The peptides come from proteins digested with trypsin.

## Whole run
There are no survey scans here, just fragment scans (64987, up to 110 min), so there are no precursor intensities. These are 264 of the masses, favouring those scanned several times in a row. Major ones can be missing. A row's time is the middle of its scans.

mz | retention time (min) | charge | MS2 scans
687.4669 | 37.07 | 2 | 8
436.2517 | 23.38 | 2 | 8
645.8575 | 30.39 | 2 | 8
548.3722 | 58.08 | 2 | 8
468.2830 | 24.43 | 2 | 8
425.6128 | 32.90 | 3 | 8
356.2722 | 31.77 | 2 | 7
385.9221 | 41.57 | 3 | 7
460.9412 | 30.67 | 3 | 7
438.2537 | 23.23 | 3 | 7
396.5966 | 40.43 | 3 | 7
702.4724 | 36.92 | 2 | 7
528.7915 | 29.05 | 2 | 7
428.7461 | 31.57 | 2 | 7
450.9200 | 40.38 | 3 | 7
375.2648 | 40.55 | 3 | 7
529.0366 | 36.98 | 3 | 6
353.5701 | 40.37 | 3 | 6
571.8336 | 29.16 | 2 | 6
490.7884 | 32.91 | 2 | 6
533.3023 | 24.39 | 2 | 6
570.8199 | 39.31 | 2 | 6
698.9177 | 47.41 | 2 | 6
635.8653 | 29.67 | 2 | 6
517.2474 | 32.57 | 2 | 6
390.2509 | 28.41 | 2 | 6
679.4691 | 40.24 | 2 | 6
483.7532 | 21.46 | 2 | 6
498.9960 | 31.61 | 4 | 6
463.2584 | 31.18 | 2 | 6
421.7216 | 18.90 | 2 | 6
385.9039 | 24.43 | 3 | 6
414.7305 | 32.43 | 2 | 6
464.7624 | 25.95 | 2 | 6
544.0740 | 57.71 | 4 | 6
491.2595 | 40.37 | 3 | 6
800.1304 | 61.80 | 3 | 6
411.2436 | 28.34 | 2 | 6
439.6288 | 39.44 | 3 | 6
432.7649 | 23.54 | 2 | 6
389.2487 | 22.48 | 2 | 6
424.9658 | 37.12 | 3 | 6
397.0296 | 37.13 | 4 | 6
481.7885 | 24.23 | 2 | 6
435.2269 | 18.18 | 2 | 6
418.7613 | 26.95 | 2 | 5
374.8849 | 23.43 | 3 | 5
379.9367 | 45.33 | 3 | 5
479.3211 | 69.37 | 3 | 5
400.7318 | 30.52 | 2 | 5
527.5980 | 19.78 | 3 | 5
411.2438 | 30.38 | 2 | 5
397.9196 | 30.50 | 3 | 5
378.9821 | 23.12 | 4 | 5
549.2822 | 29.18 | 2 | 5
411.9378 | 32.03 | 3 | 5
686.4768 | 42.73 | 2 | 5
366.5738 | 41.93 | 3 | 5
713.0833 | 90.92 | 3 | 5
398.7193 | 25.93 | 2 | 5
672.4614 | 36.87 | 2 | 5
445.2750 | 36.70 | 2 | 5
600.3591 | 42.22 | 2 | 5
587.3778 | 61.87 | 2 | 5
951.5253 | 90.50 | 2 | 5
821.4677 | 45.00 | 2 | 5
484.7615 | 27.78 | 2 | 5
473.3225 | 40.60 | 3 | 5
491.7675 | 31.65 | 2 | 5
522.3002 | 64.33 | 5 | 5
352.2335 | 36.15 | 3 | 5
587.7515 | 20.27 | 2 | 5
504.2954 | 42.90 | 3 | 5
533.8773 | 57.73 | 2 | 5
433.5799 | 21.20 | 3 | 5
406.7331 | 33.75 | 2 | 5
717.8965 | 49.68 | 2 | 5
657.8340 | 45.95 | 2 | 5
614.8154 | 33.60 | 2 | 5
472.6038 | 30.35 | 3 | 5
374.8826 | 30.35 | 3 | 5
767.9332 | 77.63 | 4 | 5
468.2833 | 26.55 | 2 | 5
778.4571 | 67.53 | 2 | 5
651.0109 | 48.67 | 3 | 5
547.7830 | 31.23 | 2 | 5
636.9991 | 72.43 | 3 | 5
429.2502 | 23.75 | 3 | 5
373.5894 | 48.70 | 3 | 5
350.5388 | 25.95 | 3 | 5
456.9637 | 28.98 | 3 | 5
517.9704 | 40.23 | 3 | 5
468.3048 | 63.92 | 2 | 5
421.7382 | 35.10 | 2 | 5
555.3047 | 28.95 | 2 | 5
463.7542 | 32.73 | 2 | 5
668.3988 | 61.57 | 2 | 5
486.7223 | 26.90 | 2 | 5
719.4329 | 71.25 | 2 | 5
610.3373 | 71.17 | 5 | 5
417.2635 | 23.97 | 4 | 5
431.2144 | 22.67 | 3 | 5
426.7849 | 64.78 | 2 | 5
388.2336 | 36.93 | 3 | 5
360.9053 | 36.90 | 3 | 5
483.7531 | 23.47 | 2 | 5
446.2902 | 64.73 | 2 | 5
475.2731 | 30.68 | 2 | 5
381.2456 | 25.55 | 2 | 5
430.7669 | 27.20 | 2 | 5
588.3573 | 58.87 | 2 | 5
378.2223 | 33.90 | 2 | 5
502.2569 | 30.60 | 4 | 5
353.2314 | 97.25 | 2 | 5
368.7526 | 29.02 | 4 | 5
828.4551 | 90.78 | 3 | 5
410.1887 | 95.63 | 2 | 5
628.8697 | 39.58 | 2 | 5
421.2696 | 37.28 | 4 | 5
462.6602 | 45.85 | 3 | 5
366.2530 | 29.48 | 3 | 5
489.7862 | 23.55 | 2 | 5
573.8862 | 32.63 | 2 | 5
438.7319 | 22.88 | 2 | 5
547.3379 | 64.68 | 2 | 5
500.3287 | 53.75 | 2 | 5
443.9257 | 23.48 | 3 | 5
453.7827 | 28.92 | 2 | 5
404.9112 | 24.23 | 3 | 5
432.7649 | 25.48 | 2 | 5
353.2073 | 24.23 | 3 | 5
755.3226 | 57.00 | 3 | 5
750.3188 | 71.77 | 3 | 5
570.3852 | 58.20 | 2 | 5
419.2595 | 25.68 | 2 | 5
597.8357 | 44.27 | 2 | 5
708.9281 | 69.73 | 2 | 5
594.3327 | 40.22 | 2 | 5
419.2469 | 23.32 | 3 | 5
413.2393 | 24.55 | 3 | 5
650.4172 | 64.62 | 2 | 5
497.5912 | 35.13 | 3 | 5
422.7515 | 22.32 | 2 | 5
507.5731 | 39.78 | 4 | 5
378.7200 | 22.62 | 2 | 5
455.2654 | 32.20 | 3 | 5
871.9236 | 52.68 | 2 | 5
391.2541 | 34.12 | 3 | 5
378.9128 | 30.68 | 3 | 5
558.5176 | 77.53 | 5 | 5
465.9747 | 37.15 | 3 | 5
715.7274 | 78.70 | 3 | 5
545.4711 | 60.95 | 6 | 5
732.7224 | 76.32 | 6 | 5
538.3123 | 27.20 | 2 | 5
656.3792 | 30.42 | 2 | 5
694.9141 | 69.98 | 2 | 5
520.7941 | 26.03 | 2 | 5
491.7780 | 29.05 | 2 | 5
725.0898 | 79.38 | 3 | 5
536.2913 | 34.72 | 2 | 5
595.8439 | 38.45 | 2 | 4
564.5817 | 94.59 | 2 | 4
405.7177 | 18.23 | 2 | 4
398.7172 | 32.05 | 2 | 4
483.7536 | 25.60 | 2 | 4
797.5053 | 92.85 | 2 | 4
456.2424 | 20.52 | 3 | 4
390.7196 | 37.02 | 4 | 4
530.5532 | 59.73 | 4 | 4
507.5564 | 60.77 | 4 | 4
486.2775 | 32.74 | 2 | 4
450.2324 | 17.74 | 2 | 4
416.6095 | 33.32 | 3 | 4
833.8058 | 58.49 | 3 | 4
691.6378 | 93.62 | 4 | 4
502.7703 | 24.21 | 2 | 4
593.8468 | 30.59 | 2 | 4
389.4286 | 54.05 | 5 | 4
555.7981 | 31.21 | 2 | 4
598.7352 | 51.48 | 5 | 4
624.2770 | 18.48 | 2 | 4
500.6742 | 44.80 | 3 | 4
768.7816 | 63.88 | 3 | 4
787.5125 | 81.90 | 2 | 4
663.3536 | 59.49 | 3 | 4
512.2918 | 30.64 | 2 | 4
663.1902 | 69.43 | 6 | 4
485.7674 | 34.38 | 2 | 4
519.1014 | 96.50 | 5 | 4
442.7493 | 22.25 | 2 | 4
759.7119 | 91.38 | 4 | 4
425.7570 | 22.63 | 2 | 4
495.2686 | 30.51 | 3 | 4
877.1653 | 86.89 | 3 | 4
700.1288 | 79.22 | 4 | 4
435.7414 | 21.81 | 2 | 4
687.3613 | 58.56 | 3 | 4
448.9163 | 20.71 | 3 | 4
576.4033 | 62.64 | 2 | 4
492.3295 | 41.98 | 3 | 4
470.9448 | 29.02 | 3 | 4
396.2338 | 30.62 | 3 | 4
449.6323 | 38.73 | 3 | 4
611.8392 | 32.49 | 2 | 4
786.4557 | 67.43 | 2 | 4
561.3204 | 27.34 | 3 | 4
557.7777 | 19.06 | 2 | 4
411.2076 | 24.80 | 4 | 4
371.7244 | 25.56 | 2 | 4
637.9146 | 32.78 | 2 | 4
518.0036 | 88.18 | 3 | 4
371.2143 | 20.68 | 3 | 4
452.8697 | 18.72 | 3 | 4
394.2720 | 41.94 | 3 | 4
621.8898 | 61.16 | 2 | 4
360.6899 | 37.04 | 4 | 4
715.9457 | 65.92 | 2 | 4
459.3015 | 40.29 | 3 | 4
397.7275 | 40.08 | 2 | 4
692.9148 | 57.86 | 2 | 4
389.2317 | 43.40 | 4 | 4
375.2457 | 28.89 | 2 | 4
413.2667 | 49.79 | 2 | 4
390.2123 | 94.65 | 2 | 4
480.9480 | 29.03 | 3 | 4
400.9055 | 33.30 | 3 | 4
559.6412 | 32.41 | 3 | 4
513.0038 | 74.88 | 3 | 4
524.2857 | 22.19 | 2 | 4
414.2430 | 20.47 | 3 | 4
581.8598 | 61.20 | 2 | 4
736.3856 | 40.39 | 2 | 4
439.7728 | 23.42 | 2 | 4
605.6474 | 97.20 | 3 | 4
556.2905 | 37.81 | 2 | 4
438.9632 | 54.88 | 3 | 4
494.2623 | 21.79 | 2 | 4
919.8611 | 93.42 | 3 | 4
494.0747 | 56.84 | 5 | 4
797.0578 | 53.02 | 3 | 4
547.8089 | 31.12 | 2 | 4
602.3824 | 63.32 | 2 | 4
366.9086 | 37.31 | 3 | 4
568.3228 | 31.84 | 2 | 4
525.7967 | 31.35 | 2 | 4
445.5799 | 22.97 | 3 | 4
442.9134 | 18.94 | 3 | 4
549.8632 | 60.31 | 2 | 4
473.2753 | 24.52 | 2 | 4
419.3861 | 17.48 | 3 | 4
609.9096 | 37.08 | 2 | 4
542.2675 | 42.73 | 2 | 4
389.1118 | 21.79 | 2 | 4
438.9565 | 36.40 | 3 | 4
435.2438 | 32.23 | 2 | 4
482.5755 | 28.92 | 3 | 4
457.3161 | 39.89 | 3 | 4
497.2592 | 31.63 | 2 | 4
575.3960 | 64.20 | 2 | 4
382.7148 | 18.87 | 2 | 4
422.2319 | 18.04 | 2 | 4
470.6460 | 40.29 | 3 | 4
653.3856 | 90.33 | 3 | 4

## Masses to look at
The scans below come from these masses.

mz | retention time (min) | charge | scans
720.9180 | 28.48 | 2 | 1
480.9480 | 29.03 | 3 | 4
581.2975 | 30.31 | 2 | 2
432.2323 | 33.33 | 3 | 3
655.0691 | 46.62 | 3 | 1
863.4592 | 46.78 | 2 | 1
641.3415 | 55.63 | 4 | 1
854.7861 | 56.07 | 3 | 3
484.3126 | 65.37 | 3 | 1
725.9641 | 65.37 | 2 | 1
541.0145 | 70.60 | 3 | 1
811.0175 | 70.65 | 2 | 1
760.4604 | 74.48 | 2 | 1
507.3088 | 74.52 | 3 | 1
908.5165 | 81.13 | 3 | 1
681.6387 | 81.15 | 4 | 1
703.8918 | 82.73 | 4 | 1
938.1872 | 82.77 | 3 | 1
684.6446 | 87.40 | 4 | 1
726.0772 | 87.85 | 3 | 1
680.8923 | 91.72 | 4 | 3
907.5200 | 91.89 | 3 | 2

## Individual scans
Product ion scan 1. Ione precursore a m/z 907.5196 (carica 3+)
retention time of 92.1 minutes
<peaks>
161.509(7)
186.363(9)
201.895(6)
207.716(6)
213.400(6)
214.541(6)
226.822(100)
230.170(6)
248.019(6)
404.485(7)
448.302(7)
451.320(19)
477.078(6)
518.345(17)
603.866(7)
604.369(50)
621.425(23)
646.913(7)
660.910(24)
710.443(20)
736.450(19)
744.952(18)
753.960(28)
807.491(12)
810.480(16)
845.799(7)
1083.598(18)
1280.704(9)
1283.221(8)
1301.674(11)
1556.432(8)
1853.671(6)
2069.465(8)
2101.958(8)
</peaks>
Assigned peaks: 451.32 (y1) | 518.35 (b4²⁺) | 604.37 (b6²⁺) | 621.43 (y3) | 660.91 (b7²⁺) | 710.44 (b8²⁺) | 736.45 (y4) | 744.95 (b9-H2O²⁺) | 753.96 (b9²⁺) | 807.49 (y5) | 810.48 (b10-H2O²⁺) | 1083.60 (y7) | 1301.67 (y9)
Peptide matches:
1. (tmtpro)-K(tmtpro)NAIGDIVSMFEAN(deam)GLK(tmtpro) [very strong, 99%]

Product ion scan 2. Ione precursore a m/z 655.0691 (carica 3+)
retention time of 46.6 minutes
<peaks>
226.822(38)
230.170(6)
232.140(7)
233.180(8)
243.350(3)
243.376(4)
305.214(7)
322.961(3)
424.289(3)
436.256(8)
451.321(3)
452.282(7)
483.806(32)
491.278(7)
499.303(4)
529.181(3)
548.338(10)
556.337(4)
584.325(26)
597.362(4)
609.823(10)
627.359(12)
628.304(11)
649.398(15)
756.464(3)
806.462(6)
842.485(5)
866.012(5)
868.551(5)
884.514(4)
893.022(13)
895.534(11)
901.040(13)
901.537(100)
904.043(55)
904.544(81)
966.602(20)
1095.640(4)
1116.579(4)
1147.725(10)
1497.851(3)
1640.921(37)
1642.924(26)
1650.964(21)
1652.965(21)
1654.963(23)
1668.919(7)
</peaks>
Assigned peaks: 305.21 (whole tag) | 436.26 (b1) | 483.81 (y5²⁺) | 499.30 (b3²⁺) | 548.34 (y6²⁺) | 597.36 (b5²⁺) | 649.40 (prec-NH3³⁺) | 868.55 (b2) | 966.60 (y5) | 1095.64 (y6)
Peptide matches:
1. (tmtpro)-MK(tmtpro)EPVYK(tmtpro)R [strong, 90%]

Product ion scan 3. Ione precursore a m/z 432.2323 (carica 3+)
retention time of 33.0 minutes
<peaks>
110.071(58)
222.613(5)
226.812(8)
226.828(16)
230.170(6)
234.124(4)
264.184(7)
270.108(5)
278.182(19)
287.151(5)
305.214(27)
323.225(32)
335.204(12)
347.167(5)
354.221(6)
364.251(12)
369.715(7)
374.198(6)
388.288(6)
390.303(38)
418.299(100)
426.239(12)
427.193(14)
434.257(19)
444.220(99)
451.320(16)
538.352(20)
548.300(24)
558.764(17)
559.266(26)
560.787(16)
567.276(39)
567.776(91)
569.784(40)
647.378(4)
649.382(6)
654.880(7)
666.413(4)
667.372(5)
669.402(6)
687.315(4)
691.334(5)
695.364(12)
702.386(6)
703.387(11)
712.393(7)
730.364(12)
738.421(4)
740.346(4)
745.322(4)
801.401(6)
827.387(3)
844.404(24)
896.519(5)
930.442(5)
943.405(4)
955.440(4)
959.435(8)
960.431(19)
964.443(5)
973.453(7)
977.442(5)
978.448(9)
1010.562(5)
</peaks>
Assigned peaks: 222.61 (y4²⁺) | 270.11 (internal PGD) | 305.21 (whole tag) | 347.17 (y3) | 374.20 (y6²⁺) | 426.24 (b4²⁺) | 427.19 (y4-NH3) | 434.26 (b1) | 444.22 (y4) | 548.30 (b2) | 560.79 (b7²⁺) | 667.37 (a3) | 695.36 (b3) | 730.36 (y6-NH3) | 844.40 (y7-NH3)
Peptide matches:
1. (tmtpro)-ENFRPGDR [very strong, 99%]

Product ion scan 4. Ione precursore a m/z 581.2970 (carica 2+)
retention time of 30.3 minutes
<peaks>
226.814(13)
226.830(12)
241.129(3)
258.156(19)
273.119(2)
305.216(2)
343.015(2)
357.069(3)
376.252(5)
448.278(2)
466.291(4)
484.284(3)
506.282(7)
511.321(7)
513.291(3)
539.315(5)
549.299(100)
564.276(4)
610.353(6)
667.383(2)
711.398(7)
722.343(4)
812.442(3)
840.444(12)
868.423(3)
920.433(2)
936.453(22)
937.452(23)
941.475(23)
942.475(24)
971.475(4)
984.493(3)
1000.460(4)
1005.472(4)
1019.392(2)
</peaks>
Assigned peaks: 258.16 (y2-CH4SO) | 305.22 (whole tag) | 376.25 (b1) | 511.32 (a2) | 539.32 (b2) | 549.30 (prec-CH4SO²⁺) | 610.35 (b3) | 711.40 (b4) | 722.34 (y6-CH4SO) | 840.44 (b5)
Peptide matches:
1. (tmtpro)-AYATEM(ox)R [strong, 90%]

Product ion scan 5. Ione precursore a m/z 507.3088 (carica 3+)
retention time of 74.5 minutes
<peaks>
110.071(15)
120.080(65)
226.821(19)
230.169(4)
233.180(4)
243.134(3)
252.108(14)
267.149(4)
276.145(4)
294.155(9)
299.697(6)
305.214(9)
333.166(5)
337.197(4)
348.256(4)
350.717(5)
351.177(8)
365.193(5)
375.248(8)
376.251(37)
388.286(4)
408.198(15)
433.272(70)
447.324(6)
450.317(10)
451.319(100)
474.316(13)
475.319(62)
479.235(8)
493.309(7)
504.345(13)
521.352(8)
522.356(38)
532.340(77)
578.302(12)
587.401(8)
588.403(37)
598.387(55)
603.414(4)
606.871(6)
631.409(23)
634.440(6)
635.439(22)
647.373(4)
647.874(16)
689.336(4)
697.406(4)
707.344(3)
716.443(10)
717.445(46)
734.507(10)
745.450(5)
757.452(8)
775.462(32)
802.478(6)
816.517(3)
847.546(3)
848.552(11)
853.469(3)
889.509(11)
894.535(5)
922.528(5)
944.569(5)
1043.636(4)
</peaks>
Assigned peaks: 120.08 (imm(F)) | 299.70 (y2²⁺) | 305.21 (whole tag) | 433.27 (b1) | 451.32 (y1) | 504.35 (a2) | 532.34 (b2) | 598.39 (y2) | 603.41 (a3) | 631.41 (b3) | 745.45 (y3) | 757.45 (b5-H2O) | 775.46 (b5) | 802.48 (y4) | 889.51 (y5) | 894.54 (a6) | 922.53 (b6)
Peptide matches:
1. (tmtpro)-QVVSGFFK(tmtpro) [very strong, 99%]
Probable co-eluting peptide: (tmtpro)-AVLEVAGVHNVLAK(tmtpro) (4+), giving 475.32 (b2) | 522.36 (y2) | 588.40 (b3) | 635.44 (y3) | 717.45 (b4) | 734.51 (y4) | 816.52 (b5) | 848.55 (y5) | 944.57 (b7) | 1043.64 (b8)

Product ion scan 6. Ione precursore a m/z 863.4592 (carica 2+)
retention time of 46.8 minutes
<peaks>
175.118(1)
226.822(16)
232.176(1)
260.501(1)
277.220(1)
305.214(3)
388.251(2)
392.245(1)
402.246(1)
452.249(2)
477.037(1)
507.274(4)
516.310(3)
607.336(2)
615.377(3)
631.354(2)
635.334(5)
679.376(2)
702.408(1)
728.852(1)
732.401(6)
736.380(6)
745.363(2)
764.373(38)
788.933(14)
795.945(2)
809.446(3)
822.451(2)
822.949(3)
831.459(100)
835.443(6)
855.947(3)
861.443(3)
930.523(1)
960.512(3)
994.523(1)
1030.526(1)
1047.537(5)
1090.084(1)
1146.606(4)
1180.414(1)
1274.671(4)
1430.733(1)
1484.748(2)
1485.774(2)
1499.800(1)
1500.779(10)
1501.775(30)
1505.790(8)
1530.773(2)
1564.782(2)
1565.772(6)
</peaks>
Assigned peaks: 175.12 (y1) | 305.21 (whole tag) | 402.25 (y4) | 452.25 (b1) | 516.31 (b2-CH4SO) | 615.38 (b3-CH4SO) | 631.35 (y6) | 679.38 (b3) | 702.41 (b4-CH4SO) | 732.40 (y7) | 831.46 (prec-CH4SO²⁺) | 861.44 (y8) | 930.52 (b6-CH4SO) | 960.51 (y9) | 994.52 (b6) | 1030.53 (y10-NH3) | 1047.54 (y10) | 1146.61 (y11) | 1274.67 (y12)
Peptide matches:
1. (tmtpro)-M(ox)QVSVETTQGLGR [strong, 90%]

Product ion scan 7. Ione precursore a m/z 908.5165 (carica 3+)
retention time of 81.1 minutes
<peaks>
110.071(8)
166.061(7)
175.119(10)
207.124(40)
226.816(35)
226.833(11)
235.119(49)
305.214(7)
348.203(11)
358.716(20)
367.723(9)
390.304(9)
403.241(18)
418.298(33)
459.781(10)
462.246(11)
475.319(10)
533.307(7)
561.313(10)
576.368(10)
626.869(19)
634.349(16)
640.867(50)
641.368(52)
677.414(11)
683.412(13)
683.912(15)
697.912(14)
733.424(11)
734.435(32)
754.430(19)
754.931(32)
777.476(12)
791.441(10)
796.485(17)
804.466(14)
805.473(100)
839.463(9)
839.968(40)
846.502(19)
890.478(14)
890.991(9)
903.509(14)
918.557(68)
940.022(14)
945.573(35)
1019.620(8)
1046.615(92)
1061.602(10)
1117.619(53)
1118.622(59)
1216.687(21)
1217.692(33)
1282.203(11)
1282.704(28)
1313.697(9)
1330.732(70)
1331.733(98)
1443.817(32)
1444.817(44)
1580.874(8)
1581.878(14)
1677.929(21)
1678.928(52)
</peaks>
Assigned peaks: 110.07 (imm(H)) | 175.12 (y1) | 207.12 (internal PH-CO) | 235.12 (internal PH) | 305.21 (whole tag) | 348.20 (internal PHI) | 390.30 (a1) | 418.30 (b1) | 462.25 (internal PHIN) | 475.32 (b2) | 533.31 (y5) | 561.31 (internal PHINV) | 576.37 (b3) | 634.35 (y6) | 640.87 (b10²⁺) | 641.37 (b10²⁺+i) | 677.41 (b4) | 733.42 (y7) | 734.44 (b5) | 754.43 (b12²⁺) | 754.93 (b12²⁺+i) | 777.48 (a6) | 805.47 (b6) | 839.46 (y16²⁺) | 846.50 (y8) | 918.56 (b7) | 945.57 (y9) | 1046.62 (b8) | 1117.62 (y11) | 1118.62 (y11+i) | 1216.69 (y12) | 1313.70 (y13-NH3) | 1330.73 (y13) | 1331.73 (y13+i) | 1443.82 (y14) | 1444.82 (y14+i) | 1580.87 (y15) | 1581.88 (y15+i) | 1677.93 (y16)
Peptide matches:
1. (tmtpro)-IGTTGAIQPHINVGDVLVTTASVR [very strong, 99%]

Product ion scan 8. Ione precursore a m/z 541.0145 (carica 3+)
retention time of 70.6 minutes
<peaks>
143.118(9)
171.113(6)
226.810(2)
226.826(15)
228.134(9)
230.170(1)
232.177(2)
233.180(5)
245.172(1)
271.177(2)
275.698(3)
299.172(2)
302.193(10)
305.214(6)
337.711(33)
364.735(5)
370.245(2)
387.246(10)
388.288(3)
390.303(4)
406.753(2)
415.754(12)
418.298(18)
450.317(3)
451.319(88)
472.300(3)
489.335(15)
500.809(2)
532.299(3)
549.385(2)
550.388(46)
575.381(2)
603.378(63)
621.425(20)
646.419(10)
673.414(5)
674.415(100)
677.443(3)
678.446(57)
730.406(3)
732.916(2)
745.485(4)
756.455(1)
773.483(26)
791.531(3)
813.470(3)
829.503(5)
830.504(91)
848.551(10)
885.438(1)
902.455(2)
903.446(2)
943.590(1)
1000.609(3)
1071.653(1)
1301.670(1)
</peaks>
Assigned peaks: 143.12 (internal AV-CO) | 171.11 (internal AV) | 228.13 (internal AVG) | 275.70 (y2²⁺) | 299.17 (internal GIGA) | 305.21 (whole tag) | 390.30 (a1) | 418.30 (b1) | 451.32 (y1) | 489.34 (b2) | 550.39 (y2) | 575.38 (a3) | 603.38 (b3) | 621.43 (y3) | 646.42 (a4) | 674.42 (b4) | 678.45 (y4) | 745.49 (a5) | 756.46 (b5-NH3) | 773.48 (b5) | 791.53 (y5) | 813.47 (b6-NH3) | 830.50 (b6) | 848.55 (y6) | 943.59 (b7) | 1000.61 (b8) | 1071.65 (b9)
Peptide matches:
1. (tmtpro)-LANAVGIGAVK(tmtpro) [very strong, 99%]

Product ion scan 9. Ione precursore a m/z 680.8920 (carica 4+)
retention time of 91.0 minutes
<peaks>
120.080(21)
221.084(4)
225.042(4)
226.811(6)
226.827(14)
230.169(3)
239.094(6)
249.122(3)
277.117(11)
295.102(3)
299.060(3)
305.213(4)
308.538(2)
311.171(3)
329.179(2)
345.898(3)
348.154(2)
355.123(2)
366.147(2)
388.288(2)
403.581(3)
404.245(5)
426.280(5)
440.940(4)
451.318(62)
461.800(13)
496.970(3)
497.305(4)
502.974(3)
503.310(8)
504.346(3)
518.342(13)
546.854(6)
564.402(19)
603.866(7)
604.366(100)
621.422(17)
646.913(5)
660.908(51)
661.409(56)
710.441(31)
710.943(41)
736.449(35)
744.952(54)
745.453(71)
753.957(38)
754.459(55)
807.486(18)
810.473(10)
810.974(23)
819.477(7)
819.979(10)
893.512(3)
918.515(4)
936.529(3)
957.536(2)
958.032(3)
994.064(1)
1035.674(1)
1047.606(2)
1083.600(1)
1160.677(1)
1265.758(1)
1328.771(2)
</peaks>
Same neutral mass as scan 1, in a different charge state. Shared peaks include scan 1's b7²⁺, b8²⁺, b9²⁺, y1, y3, y4, y5 and y7.
Assigned peaks: 120.08 (imm(F)) | 249.12 (internal FE-CO) | 277.12 (internal FE) | 305.21 (whole tag) | 348.15 (internal FEA) | 366.15 (internal SMF) | 404.25 (y5²⁺) | 426.28 (b2²⁺) | 451.32 (y1) | 461.80 (b3²⁺) | 518.34 (b4²⁺) | 546.85 (b5²⁺) | 564.40 (y2) | 604.37 (b6²⁺) | 621.42 (y3) | 660.91 (b7²⁺) | 661.41 (b7²⁺+i) | 710.44 (b8²⁺) | 710.94 (b8²⁺+i) | 736.45 (y4) | 744.95 (b9-H2O²⁺) | 745.45 (b9-H2O²⁺+i) | 753.96 (b9²⁺) | 754.46 (b9²⁺+i) | 807.49 (y5) | 810.47 (b10-H2O²⁺) | 819.48 (b10²⁺) | 819.98 (b10²⁺+i) | 918.52 (y6-H2O) | 936.53 (y6) | 957.54 (b12²⁺) | 958.03 (b12²⁺+i) | 1035.67 (b4) | 1083.60 (y7)
Peptide matches:
1. (tmtpro)-K(tmtpro)NAIGDIVSMFEAN(deam)GLK(tmtpro) [very strong, 99%]

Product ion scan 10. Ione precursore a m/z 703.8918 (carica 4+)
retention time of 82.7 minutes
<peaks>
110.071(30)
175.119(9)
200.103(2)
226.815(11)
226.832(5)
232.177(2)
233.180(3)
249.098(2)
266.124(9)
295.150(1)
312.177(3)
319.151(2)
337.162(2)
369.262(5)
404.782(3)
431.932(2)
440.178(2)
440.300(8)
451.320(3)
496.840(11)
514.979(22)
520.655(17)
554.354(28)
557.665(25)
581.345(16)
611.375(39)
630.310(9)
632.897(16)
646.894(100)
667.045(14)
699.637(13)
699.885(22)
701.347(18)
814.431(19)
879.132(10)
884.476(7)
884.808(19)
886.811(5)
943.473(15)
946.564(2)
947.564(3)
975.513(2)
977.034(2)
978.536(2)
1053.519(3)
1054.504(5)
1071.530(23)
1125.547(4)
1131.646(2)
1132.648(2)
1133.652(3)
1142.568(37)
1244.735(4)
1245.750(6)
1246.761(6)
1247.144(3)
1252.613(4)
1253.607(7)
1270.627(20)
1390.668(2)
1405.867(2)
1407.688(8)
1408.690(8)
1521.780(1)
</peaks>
Assigned peaks: 110.07 (imm(H)) | 175.12 (y1) | 200.10 (internal QA) | 266.12 (internal HQ) | 295.15 (y2-NH3) | 312.18 (y2) | 337.16 (internal HQA) | 369.26 (b1²⁺) | 404.78 (b2²⁺) | 440.30 (b3²⁺) | 496.84 (b4²⁺) | 514.98 (b9³⁺) | 554.35 (b5²⁺) | 557.67 (b10³⁺) | 581.35 (b11³⁺) | 611.38 (b6²⁺) | 630.31 (y5) | 646.89 (b7²⁺) | 667.05 (b13³⁺) | 699.64 (prec-NH3⁴⁺) | 699.89 (prec-NH3⁴⁺+i) | 701.35 (y6) | 814.43 (y7) | 943.47 (y8) | 1053.52 (y9-H2O) | 1054.50 (y9-NH3) | 1071.53 (y9) | 1125.55 (y10-NH3) | 1142.57 (y10) | 1252.61 (y11-H2O) | 1253.61 (y11-NH3) | 1270.63 (y11) | 1390.67 (y12-NH3) | 1405.87 (b8) | 1407.69 (y12) | 1408.69 (y12+i)
Peptide matches:
1. (tmtpro)-K(tmtpro)AAIDNAIHQAQELANGFHR [very strong, 99%]

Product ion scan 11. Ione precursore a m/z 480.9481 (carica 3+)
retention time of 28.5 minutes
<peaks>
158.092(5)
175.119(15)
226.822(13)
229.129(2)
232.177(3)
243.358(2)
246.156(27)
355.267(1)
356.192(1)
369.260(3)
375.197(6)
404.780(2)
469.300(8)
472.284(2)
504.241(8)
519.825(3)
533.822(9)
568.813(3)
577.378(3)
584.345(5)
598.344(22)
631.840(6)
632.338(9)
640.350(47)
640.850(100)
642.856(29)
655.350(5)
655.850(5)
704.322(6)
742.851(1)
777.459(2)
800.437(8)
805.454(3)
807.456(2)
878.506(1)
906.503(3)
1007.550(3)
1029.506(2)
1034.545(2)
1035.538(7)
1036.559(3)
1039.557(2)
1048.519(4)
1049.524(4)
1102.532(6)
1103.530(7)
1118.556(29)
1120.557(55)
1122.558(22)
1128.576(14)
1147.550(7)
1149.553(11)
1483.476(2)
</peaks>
Assigned peaks: 158.09 (y1-NH3) | 175.12 (y1) | 229.13 (y2-NH3) | 246.16 (y2) | 369.26 (b1²⁺) | 375.20 (y3) | 404.78 (b2²⁺) | 469.30 (b3²⁺) | 504.24 (y4) | 533.82 (b4²⁺) | 598.34 (b5²⁺) | 704.32 (y6)
Peptide matches:
1. (tmtpro)-K(tmtpro)AEEEAR [very strong, 99%]

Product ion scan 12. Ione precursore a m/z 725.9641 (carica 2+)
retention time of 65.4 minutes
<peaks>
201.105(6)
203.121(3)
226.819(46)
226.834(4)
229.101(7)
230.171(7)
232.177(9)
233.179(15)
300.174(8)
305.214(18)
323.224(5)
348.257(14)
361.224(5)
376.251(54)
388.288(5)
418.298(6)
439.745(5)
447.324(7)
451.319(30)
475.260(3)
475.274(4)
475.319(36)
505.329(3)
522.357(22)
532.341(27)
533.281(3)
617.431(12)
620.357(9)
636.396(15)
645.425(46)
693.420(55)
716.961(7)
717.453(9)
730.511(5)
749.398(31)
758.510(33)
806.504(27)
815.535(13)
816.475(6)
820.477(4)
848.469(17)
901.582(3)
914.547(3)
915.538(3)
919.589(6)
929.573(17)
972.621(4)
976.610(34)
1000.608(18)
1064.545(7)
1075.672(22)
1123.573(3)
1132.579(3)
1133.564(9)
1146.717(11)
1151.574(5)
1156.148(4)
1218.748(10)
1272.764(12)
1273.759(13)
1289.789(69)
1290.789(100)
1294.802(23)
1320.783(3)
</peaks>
Assigned peaks: 305.21 (whole tag) | 348.26 (a1) | 376.25 (b1) | 447.32 (a2) | 451.32 (y1) | 475.32 (b2) | 505.33 (y2-NH3) | 522.36 (y2) | 532.34 (b3) | 617.43 (a4) | 636.40 (y3) | 645.43 (b4) | 693.42 (y4) | 716.96 (prec-H2O²⁺) | 717.45 (prec-NH3²⁺) | 730.51 (a5) | 758.51 (b5) | 806.50 (y5) | 815.54 (b6) | 901.58 (a7) | 919.59 (y6) | 929.57 (b7) | 972.62 (a8) | 976.61 (y7) | 1000.61 (b8) | 1075.67 (y8)
Peptide matches:
1. (tmtpro)-AVGLLGNAK(tmtpro) [very strong, 99%]

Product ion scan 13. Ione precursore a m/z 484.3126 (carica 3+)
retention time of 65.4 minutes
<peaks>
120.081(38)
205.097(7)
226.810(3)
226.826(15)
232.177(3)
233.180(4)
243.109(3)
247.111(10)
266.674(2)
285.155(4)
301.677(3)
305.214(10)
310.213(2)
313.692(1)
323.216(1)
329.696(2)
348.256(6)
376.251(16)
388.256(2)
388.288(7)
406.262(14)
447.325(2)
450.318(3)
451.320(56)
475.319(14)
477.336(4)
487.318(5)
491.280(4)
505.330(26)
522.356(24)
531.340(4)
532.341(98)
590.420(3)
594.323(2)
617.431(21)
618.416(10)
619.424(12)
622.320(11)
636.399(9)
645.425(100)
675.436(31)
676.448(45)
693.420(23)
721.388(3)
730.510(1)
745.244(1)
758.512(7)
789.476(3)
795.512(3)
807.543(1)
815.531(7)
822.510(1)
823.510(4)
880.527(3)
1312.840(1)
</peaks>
The same neutral mass as scan 12, at another charge and at about the same time. Shared peaks include scan 12's b3, b4, b5, b6, y1, y2, y3 and y4.
Assigned peaks: 243.11 (internal GNA) | 285.16 (internal LGN) | 305.21 (whole tag) | 348.26 (a1) | 376.25 (b1) | 447.33 (a2) | 451.32 (y1) | 475.32 (b2) | 505.33 (y2-NH3) | 522.36 (y2) | 532.34 (b3) | 617.43 (a4) | 636.40 (y3) | 645.43 (b4) | 693.42 (y4) | 730.51 (a5) | 758.51 (b5) | 789.48 (y5-NH3) | 815.53 (b6)
Peptide matches:
1. (tmtpro)-AVGLLGNAK(tmtpro) [very strong, 99%]

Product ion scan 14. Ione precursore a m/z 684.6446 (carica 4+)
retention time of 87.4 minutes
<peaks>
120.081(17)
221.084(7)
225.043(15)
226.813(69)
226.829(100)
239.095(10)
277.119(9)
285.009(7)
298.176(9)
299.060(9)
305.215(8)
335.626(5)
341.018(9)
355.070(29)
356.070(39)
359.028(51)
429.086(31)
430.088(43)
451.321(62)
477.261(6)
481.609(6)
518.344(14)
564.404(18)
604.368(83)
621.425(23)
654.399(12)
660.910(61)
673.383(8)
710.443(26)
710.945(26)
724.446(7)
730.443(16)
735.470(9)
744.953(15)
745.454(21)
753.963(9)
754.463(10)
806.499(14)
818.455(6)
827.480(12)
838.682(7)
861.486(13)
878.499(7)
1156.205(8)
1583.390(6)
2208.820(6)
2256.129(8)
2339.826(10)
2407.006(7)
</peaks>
Relative to scan 9, the neutral mass is about 15.01 Da heavier. Recurring here: that scan's b4²⁺, b6²⁺, b7²⁺, b8²⁺, b9²⁺, y1, y2 and y3.
Assigned peaks: 120.08 (imm(F)) | 305.22 (whole tag) | 451.32 (y1) | 518.34 (b4²⁺) | 564.40 (y2) | 604.37 (b6²⁺) | 621.43 (y3) | 660.91 (b7²⁺) | 710.44 (b8²⁺) | 710.95 (b8²⁺+i) | 735.47 (y4) | 744.95 (b9-H2O²⁺) | 745.45 (b9-NH3²⁺) | 753.96 (b9²⁺) | 754.46 (b9²⁺+i) | 806.50 (y5) | 827.48 (b10²⁺)
Peptide matches:
1. (tmtpro)-K(tmtpro)NAIGDIVSM(ox)FEANGLK(tmtpro) [very strong, 99%]

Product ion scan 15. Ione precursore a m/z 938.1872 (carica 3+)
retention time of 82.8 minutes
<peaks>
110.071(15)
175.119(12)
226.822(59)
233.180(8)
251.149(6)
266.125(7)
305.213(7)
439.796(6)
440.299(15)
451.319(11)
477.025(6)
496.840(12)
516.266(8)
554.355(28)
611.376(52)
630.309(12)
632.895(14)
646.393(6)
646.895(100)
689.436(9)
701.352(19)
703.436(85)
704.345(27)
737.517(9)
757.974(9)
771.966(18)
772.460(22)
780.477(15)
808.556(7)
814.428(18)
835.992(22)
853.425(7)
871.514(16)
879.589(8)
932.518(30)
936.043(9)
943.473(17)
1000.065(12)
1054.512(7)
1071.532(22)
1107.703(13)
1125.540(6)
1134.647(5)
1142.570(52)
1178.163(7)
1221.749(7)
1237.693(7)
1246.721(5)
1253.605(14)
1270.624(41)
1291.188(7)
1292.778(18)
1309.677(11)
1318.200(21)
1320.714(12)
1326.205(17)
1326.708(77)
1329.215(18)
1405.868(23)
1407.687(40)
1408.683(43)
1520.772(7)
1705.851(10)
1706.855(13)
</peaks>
Same neutral mass as scan 10, at another charge and at about the same time. Recurring here: scan 10's y5, y6, y7, y8, y9, y10, y11 and y12.
Assigned peaks: 110.07 (imm(H)) | 175.12 (y1) | 251.15 (internal IH) | 266.13 (internal HQ) | 305.21 (whole tag) | 440.30 (b3²⁺) | 496.84 (b4²⁺) | 516.27 (y4) | 554.36 (b5²⁺) | 611.38 (b6²⁺) | 630.31 (y5) | 646.90 (b7²⁺) | 701.35 (y6) | 703.44 (b8²⁺) | 704.35 (y12²⁺) | 737.52 (b1) | 771.97 (b9²⁺) | 808.56 (b2) | 814.43 (y7) | 835.99 (b10²⁺) | 853.43 (y15²⁺) | 871.51 (b11²⁺) | 879.59 (b3) | 932.52 (prec-NH3³⁺) | 943.47 (y8) | 1000.07 (b13²⁺) | 1054.51 (y9-NH3) | 1071.53 (y9) | 1107.70 (b5) | 1125.54 (y10-NH3) | 1142.57 (y10) | 1221.75 (b6) | 1253.61 (y11-NH3) | 1270.62 (y11) | 1292.78 (b7) | 1405.87 (b8) | 1407.69 (y12) | 1408.68 (y12+i) | 1520.77 (y13) | 1705.85 (y15) | 1706.86 (y15+i)
Peptide matches:
1. (tmtpro)-K(tmtpro)AAIDNAIHQAQELANGFHR [very strong, 99%]

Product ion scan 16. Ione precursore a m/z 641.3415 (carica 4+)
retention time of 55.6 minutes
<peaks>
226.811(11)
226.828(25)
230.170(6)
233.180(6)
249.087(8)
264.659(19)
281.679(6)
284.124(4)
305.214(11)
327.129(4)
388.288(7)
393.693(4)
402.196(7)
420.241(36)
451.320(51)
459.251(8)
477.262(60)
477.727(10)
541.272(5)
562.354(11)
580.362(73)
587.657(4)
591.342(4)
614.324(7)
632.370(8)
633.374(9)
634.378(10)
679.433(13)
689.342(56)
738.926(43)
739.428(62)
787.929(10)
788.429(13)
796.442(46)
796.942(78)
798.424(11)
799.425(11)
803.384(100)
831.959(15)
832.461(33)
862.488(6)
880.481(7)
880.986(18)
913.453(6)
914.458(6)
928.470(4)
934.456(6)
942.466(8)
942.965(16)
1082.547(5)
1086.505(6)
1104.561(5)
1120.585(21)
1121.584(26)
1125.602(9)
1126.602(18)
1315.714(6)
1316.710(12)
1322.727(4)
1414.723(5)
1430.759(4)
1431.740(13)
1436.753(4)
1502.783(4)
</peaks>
Assigned peaks: 281.68 (y2-H2O²⁺) | 284.12 (internal PAN(deam)) | 305.21 (whole tag) | 327.13 (internal PDN) | 420.24 (b1) | 451.32 (y1) | 459.25 (b2-H2O) | 477.26 (b2) | 562.35 (y2-H2O) | 580.36 (y2) | 679.43 (y3) | 689.34 (b4) | 738.93 (y10²⁺) | 739.43 (y10²⁺+i) | 787.93 (y11-NH3²⁺) | 788.43 (y11-NH3²⁺+i) | 796.44 (y11²⁺) | 796.94 (y11²⁺+i) | 803.38 (b5) | 831.96 (y12²⁺) | 880.48 (y13²⁺) | 942.47 (b15²⁺) | 942.97 (b15²⁺+i) | 1086.51 (b8)
Peptide matches:
1. (tmtpro)-DGPDNPAN(deam)GPRPLYNVEK(tmtpro) [very strong, 98%]

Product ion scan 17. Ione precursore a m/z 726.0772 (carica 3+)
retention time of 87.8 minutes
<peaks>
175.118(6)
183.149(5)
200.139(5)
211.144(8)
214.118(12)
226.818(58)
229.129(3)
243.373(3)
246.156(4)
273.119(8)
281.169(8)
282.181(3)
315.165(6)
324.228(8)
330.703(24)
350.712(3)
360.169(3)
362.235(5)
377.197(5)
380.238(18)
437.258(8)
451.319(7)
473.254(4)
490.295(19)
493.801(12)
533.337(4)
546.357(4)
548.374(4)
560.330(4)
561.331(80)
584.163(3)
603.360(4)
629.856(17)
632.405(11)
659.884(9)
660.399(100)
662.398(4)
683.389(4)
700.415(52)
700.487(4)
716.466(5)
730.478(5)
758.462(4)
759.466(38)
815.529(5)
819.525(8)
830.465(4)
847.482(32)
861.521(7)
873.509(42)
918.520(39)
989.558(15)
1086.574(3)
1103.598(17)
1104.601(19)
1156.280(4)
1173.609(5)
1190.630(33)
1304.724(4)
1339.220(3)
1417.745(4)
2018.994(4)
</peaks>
Assigned peaks: 175.12 (y1) | 183.15 (internal PI-CO) | 211.14 (internal PI) | 214.12 (internal VN) | 229.13 (y2-NH3) | 246.16 (y2) | 273.12 (internal SNA) | 315.17 (internal NIS) | 324.23 (internal PIL) | 350.71 (y6²⁺) | 360.17 (y3-NH3) | 362.24 (b1) | 377.20 (y3) | 473.25 (y4-NH3) | 490.30 (b2) | 533.34 (a3) | 561.33 (b3) | 603.36 (y5) | 632.41 (a4) | 660.40 (b4) | 683.39 (y6-NH3) | 700.42 (y6) | 759.47 (b5) | 830.47 (y7-NH3) | 847.48 (y7) | 873.51 (b6) | 918.52 (y8) | 989.56 (y9) | 1086.57 (y10-NH3) | 1103.60 (y10) | 1104.60 (y10+i) | 1173.61 (y11-NH3) | 1190.63 (y11)
Peptide matches:
1. (tmtpro)-GQAVVNISNAAFPILMAR [very strong, 99%]

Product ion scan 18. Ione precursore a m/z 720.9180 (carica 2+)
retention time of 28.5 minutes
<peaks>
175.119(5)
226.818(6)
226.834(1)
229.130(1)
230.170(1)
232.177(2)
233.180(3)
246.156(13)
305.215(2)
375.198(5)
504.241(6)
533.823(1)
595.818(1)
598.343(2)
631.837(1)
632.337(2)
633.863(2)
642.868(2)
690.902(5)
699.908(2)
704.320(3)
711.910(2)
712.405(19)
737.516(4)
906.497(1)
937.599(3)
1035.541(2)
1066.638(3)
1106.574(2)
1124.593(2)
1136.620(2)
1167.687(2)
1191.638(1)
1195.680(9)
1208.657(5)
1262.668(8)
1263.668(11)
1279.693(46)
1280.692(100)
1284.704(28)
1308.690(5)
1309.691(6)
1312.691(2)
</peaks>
Same neutral mass as scan 11, in a different charge state and at about the same time. Shared peaks include that scan's b4²⁺, b5²⁺, y1, y2, y3, y4 and y6.
Assigned peaks: 175.12 (y1) | 229.13 (y2-NH3) | 246.16 (y2) | 305.22 (whole tag) | 375.20 (y3) | 504.24 (y4) | 533.82 (b4²⁺) | 598.34 (b5²⁺) | 633.86 (b6²⁺) | 704.32 (y6) | 711.91 (prec-H2O²⁺) | 712.41 (prec-NH3²⁺) | 737.52 (b1) | 937.60 (b3) | 1066.64 (b4) | 1167.69 (a5) | 1195.68 (b5)
Peptide matches:
1. (tmtpro)-K(tmtpro)AEEEAR [very strong, 99%]

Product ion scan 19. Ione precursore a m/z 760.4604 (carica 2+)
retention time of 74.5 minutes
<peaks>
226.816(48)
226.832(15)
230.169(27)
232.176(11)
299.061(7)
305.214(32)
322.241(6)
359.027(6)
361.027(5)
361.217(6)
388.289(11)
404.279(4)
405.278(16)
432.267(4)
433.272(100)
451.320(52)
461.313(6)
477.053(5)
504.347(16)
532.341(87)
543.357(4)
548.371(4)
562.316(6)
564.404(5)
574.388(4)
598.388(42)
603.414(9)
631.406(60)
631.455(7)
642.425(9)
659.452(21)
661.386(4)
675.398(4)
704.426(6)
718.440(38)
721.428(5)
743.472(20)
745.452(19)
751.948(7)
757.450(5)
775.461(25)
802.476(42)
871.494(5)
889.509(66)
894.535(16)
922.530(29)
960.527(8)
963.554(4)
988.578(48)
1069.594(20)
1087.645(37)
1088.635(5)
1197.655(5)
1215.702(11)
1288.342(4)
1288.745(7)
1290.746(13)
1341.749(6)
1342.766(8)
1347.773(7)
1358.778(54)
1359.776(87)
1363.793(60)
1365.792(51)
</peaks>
Same neutral mass as scan 5, in a different charge state and at about the same time. The peaks in common include that scan's b3, b5, b6, y1, y2, y3, y4 and y5.
Assigned peaks: 305.21 (whole tag) | 405.28 (a1) | 433.27 (b1) | 451.32 (y1) | 504.35 (a2) | 532.34 (b2) | 598.39 (y2) | 603.41 (a3) | 631.41 (b3) | 718.44 (b4) | 745.45 (y3) | 751.95 (prec-NH3²⁺) | 757.45 (b5-H2O) | 775.46 (b5) | 802.48 (y4) | 871.49 (y5-H2O) | 889.51 (y5) | 894.54 (a6) | 922.53 (b6) | 988.58 (y6) | 1069.59 (b7) | 1087.65 (y7)
Peptide matches:
1. (tmtpro)-QVVSGFFK(tmtpro) [very strong, 99%]

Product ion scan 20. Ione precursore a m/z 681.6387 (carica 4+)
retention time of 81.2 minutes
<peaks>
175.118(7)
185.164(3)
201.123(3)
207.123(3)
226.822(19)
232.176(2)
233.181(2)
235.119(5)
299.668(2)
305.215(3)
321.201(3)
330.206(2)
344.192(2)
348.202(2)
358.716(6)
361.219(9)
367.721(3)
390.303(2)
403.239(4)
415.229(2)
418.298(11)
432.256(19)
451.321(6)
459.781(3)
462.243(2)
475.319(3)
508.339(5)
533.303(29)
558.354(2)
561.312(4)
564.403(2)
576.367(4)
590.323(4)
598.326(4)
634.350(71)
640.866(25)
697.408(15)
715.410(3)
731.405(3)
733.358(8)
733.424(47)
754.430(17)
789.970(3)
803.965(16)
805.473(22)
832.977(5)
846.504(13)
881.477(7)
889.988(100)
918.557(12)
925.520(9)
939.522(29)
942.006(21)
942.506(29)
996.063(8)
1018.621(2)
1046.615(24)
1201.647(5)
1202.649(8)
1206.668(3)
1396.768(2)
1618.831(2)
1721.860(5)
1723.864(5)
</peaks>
Same neutral mass as scan 7, in a different charge state and at about the same time. Shared peaks include scan 7's b8, b10²⁺, b12²⁺, y1, y5, y6, y7 and y8.
Assigned peaks: 175.12 (y1) | 201.12 (internal VT) | 207.12 (internal PH-CO) | 235.12 (internal PH) | 305.22 (whole tag) | 344.19 (y3-NH3) | 348.20 (internal PHI) | 361.22 (y3) | 390.30 (a1) | 415.23 (y4-NH3) | 418.30 (b1) | 432.26 (y4) | 462.24 (internal PHIN) | 475.32 (b2) | 533.30 (y5) | 558.35 (b3-H2O) | 561.31 (internal PHINV) | 576.37 (b3) | 634.35 (y6) | 640.87 (b10²⁺) | 697.41 (b11²⁺) | 715.41 (y7-H2O) | 733.42 (y7) | 754.43 (b12²⁺) | 803.97 (b13²⁺) | 805.47 (b6) | 846.50 (y8) | 881.48 (b15-NH3²⁺) | 889.99 (b15²⁺) | 918.56 (b7) | 939.52 (b16²⁺) | 996.06 (b17²⁺) | 1018.62 (a8) | 1046.62 (b8)
Peptide matches:
1. (tmtpro)-IGTTGAIQPHINVGDVLVTTASVR [very strong, 99%]

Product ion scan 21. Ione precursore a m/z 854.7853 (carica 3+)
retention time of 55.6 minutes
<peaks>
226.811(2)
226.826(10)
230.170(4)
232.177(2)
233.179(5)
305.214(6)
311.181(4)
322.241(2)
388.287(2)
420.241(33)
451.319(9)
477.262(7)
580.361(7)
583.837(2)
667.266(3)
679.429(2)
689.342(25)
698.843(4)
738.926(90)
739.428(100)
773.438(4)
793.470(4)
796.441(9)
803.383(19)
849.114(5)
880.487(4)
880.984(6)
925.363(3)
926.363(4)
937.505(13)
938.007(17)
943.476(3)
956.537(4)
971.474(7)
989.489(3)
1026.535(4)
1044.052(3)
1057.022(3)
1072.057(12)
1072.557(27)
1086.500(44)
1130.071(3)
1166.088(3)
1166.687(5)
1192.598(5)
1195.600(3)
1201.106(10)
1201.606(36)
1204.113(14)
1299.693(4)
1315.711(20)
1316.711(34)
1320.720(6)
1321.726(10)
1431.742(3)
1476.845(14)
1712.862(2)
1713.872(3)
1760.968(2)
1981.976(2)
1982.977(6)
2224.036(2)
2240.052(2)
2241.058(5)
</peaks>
The same neutral mass as scan 16, in a different charge state and at about the same time. The peaks in common include that scan's b5, b8, y1, y2, y3, y10²⁺, y11²⁺ and y13²⁺.
Assigned peaks: 305.21 (whole tag) | 311.18 (internal GPR) | 420.24 (b1) | 451.32 (y1) | 477.26 (b2) | 580.36 (y2) | 583.84 (y7²⁺) | 679.43 (y3) | 689.34 (b4) | 698.84 (b11²⁺) | 738.93 (y10²⁺) | 739.43 (y10²⁺+i) | 793.47 (y4) | 796.44 (y11²⁺) | 803.38 (b5) | 849.11 (prec-NH3³⁺) | 880.49 (y13²⁺) | 880.98 (y13²⁺+i) | 937.51 (y14²⁺) | 938.01 (y14²⁺+i) | 943.48 (a7) | 956.54 (y5) | 971.47 (b7) | 1072.06 (y17²⁺) | 1072.56 (y17²⁺+i) | 1086.50 (b8) | 1476.85 (y10) | 1982.98 (b16)
Peptide matches:
1. (tmtpro)-DGPDNPAN(deam)GPRPLYNVEK(tmtpro) [very strong, 99%]

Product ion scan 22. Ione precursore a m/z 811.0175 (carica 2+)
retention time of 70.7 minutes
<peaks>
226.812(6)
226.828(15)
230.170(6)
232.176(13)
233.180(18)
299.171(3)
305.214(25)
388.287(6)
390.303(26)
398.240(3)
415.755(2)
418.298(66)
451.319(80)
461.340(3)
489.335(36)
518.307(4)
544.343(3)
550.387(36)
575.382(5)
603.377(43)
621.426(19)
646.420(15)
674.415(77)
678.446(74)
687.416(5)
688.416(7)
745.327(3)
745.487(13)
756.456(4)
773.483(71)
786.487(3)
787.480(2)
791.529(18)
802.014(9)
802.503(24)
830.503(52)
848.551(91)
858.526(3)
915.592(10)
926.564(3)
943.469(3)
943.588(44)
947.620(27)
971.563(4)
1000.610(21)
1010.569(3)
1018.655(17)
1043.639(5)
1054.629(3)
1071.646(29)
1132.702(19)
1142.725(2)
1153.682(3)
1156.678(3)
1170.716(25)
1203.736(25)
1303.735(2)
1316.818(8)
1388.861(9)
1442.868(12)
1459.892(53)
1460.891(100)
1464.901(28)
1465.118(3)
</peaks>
Same neutral mass as scan 8, in a different charge state and at about the same time. Shared peaks include scan 8's b8, b9, y1, y2, y3, y4, y5 and y6.
Assigned peaks: 299.17 (internal GIGA) | 305.21 (whole tag) | 390.30 (a1) | 418.30 (b1) | 451.32 (y1) | 461.34 (a2) | 489.34 (b2) | 550.39 (y2) | 575.38 (a3) | 603.38 (b3) | 621.43 (y3) | 646.42 (a4) | 674.42 (b4) | 678.45 (y4) | 745.49 (a5) | 756.46 (b5-NH3) | 773.48 (b5) | 791.53 (y5) | 802.01 (prec-H2O²⁺) | 802.50 (prec-NH3²⁺) | 830.50 (b6) | 848.55 (y6) | 915.59 (a7) | 926.56 (b7-NH3) | 943.59 (b7) | 947.62 (y7) | 1000.61 (b8) | 1018.66 (y8) | 1054.63 (b9-NH3) | 1071.65 (b9) | 1132.70 (y9) | 1142.73 (a10) | 1153.68 (b10-NH3) | 1170.72 (b10) | 1203.74 (y10)
Peptide matches:
1. (tmtpro)-LANAVGIGAVK(tmtpro) [very strong, 99%]

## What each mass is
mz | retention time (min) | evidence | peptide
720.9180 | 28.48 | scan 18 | (tmtpro)-K(tmtpro)AEEEAR
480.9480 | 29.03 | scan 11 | (tmtpro)-K(tmtpro)AEEEAR
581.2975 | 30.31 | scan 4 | (tmtpro)-AYATEM(ox)R
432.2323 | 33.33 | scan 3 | (tmtpro)-ENFRPGDR
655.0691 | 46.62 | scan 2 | (tmtpro)-MK(tmtpro)EPVYK(tmtpro)R
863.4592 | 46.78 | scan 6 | (tmtpro)-M(ox)QVSVETTQGLGR
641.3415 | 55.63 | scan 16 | (tmtpro)-DGPDNPAN(deam)GPRPLYNVEK(tmtpro)
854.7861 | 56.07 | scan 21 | (tmtpro)-DGPDNPAN(deam)GPRPLYNVEK(tmtpro)
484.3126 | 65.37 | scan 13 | (tmtpro)-AVGLLGNAK(tmtpro)
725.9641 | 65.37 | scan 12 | (tmtpro)-AVGLLGNAK(tmtpro)
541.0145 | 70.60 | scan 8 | (tmtpro)-LANAVGIGAVK(tmtpro)
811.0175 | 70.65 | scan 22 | (tmtpro)-LANAVGIGAVK(tmtpro)
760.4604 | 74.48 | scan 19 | (tmtpro)-QVVSGFFK(tmtpro)
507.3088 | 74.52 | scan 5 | (tmtpro)-QVVSGFFK(tmtpro)
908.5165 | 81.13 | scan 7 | (tmtpro)-IGTTGAIQPHINVGDVLVTTASVR
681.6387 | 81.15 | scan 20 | (tmtpro)-IGTTGAIQPHINVGDVLVTTASVR
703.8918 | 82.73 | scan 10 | (tmtpro)-K(tmtpro)AAIDNAIHQAQELANGFHR
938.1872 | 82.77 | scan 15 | (tmtpro)-K(tmtpro)AAIDNAIHQAQELANGFHR
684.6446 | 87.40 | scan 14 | (tmtpro)-K(tmtpro)NAIGDIVSM(ox)FEANGLK(tmtpro)
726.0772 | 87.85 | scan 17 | (tmtpro)-GQAVVNISNAAFPILMAR
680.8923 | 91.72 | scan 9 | (tmtpro)-K(tmtpro)NAIGDIVSMFEAN(deam)GLK(tmtpro)
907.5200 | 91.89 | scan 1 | (tmtpro)-K(tmtpro)NAIGDIVSMFEAN(deam)GLK(tmtpro)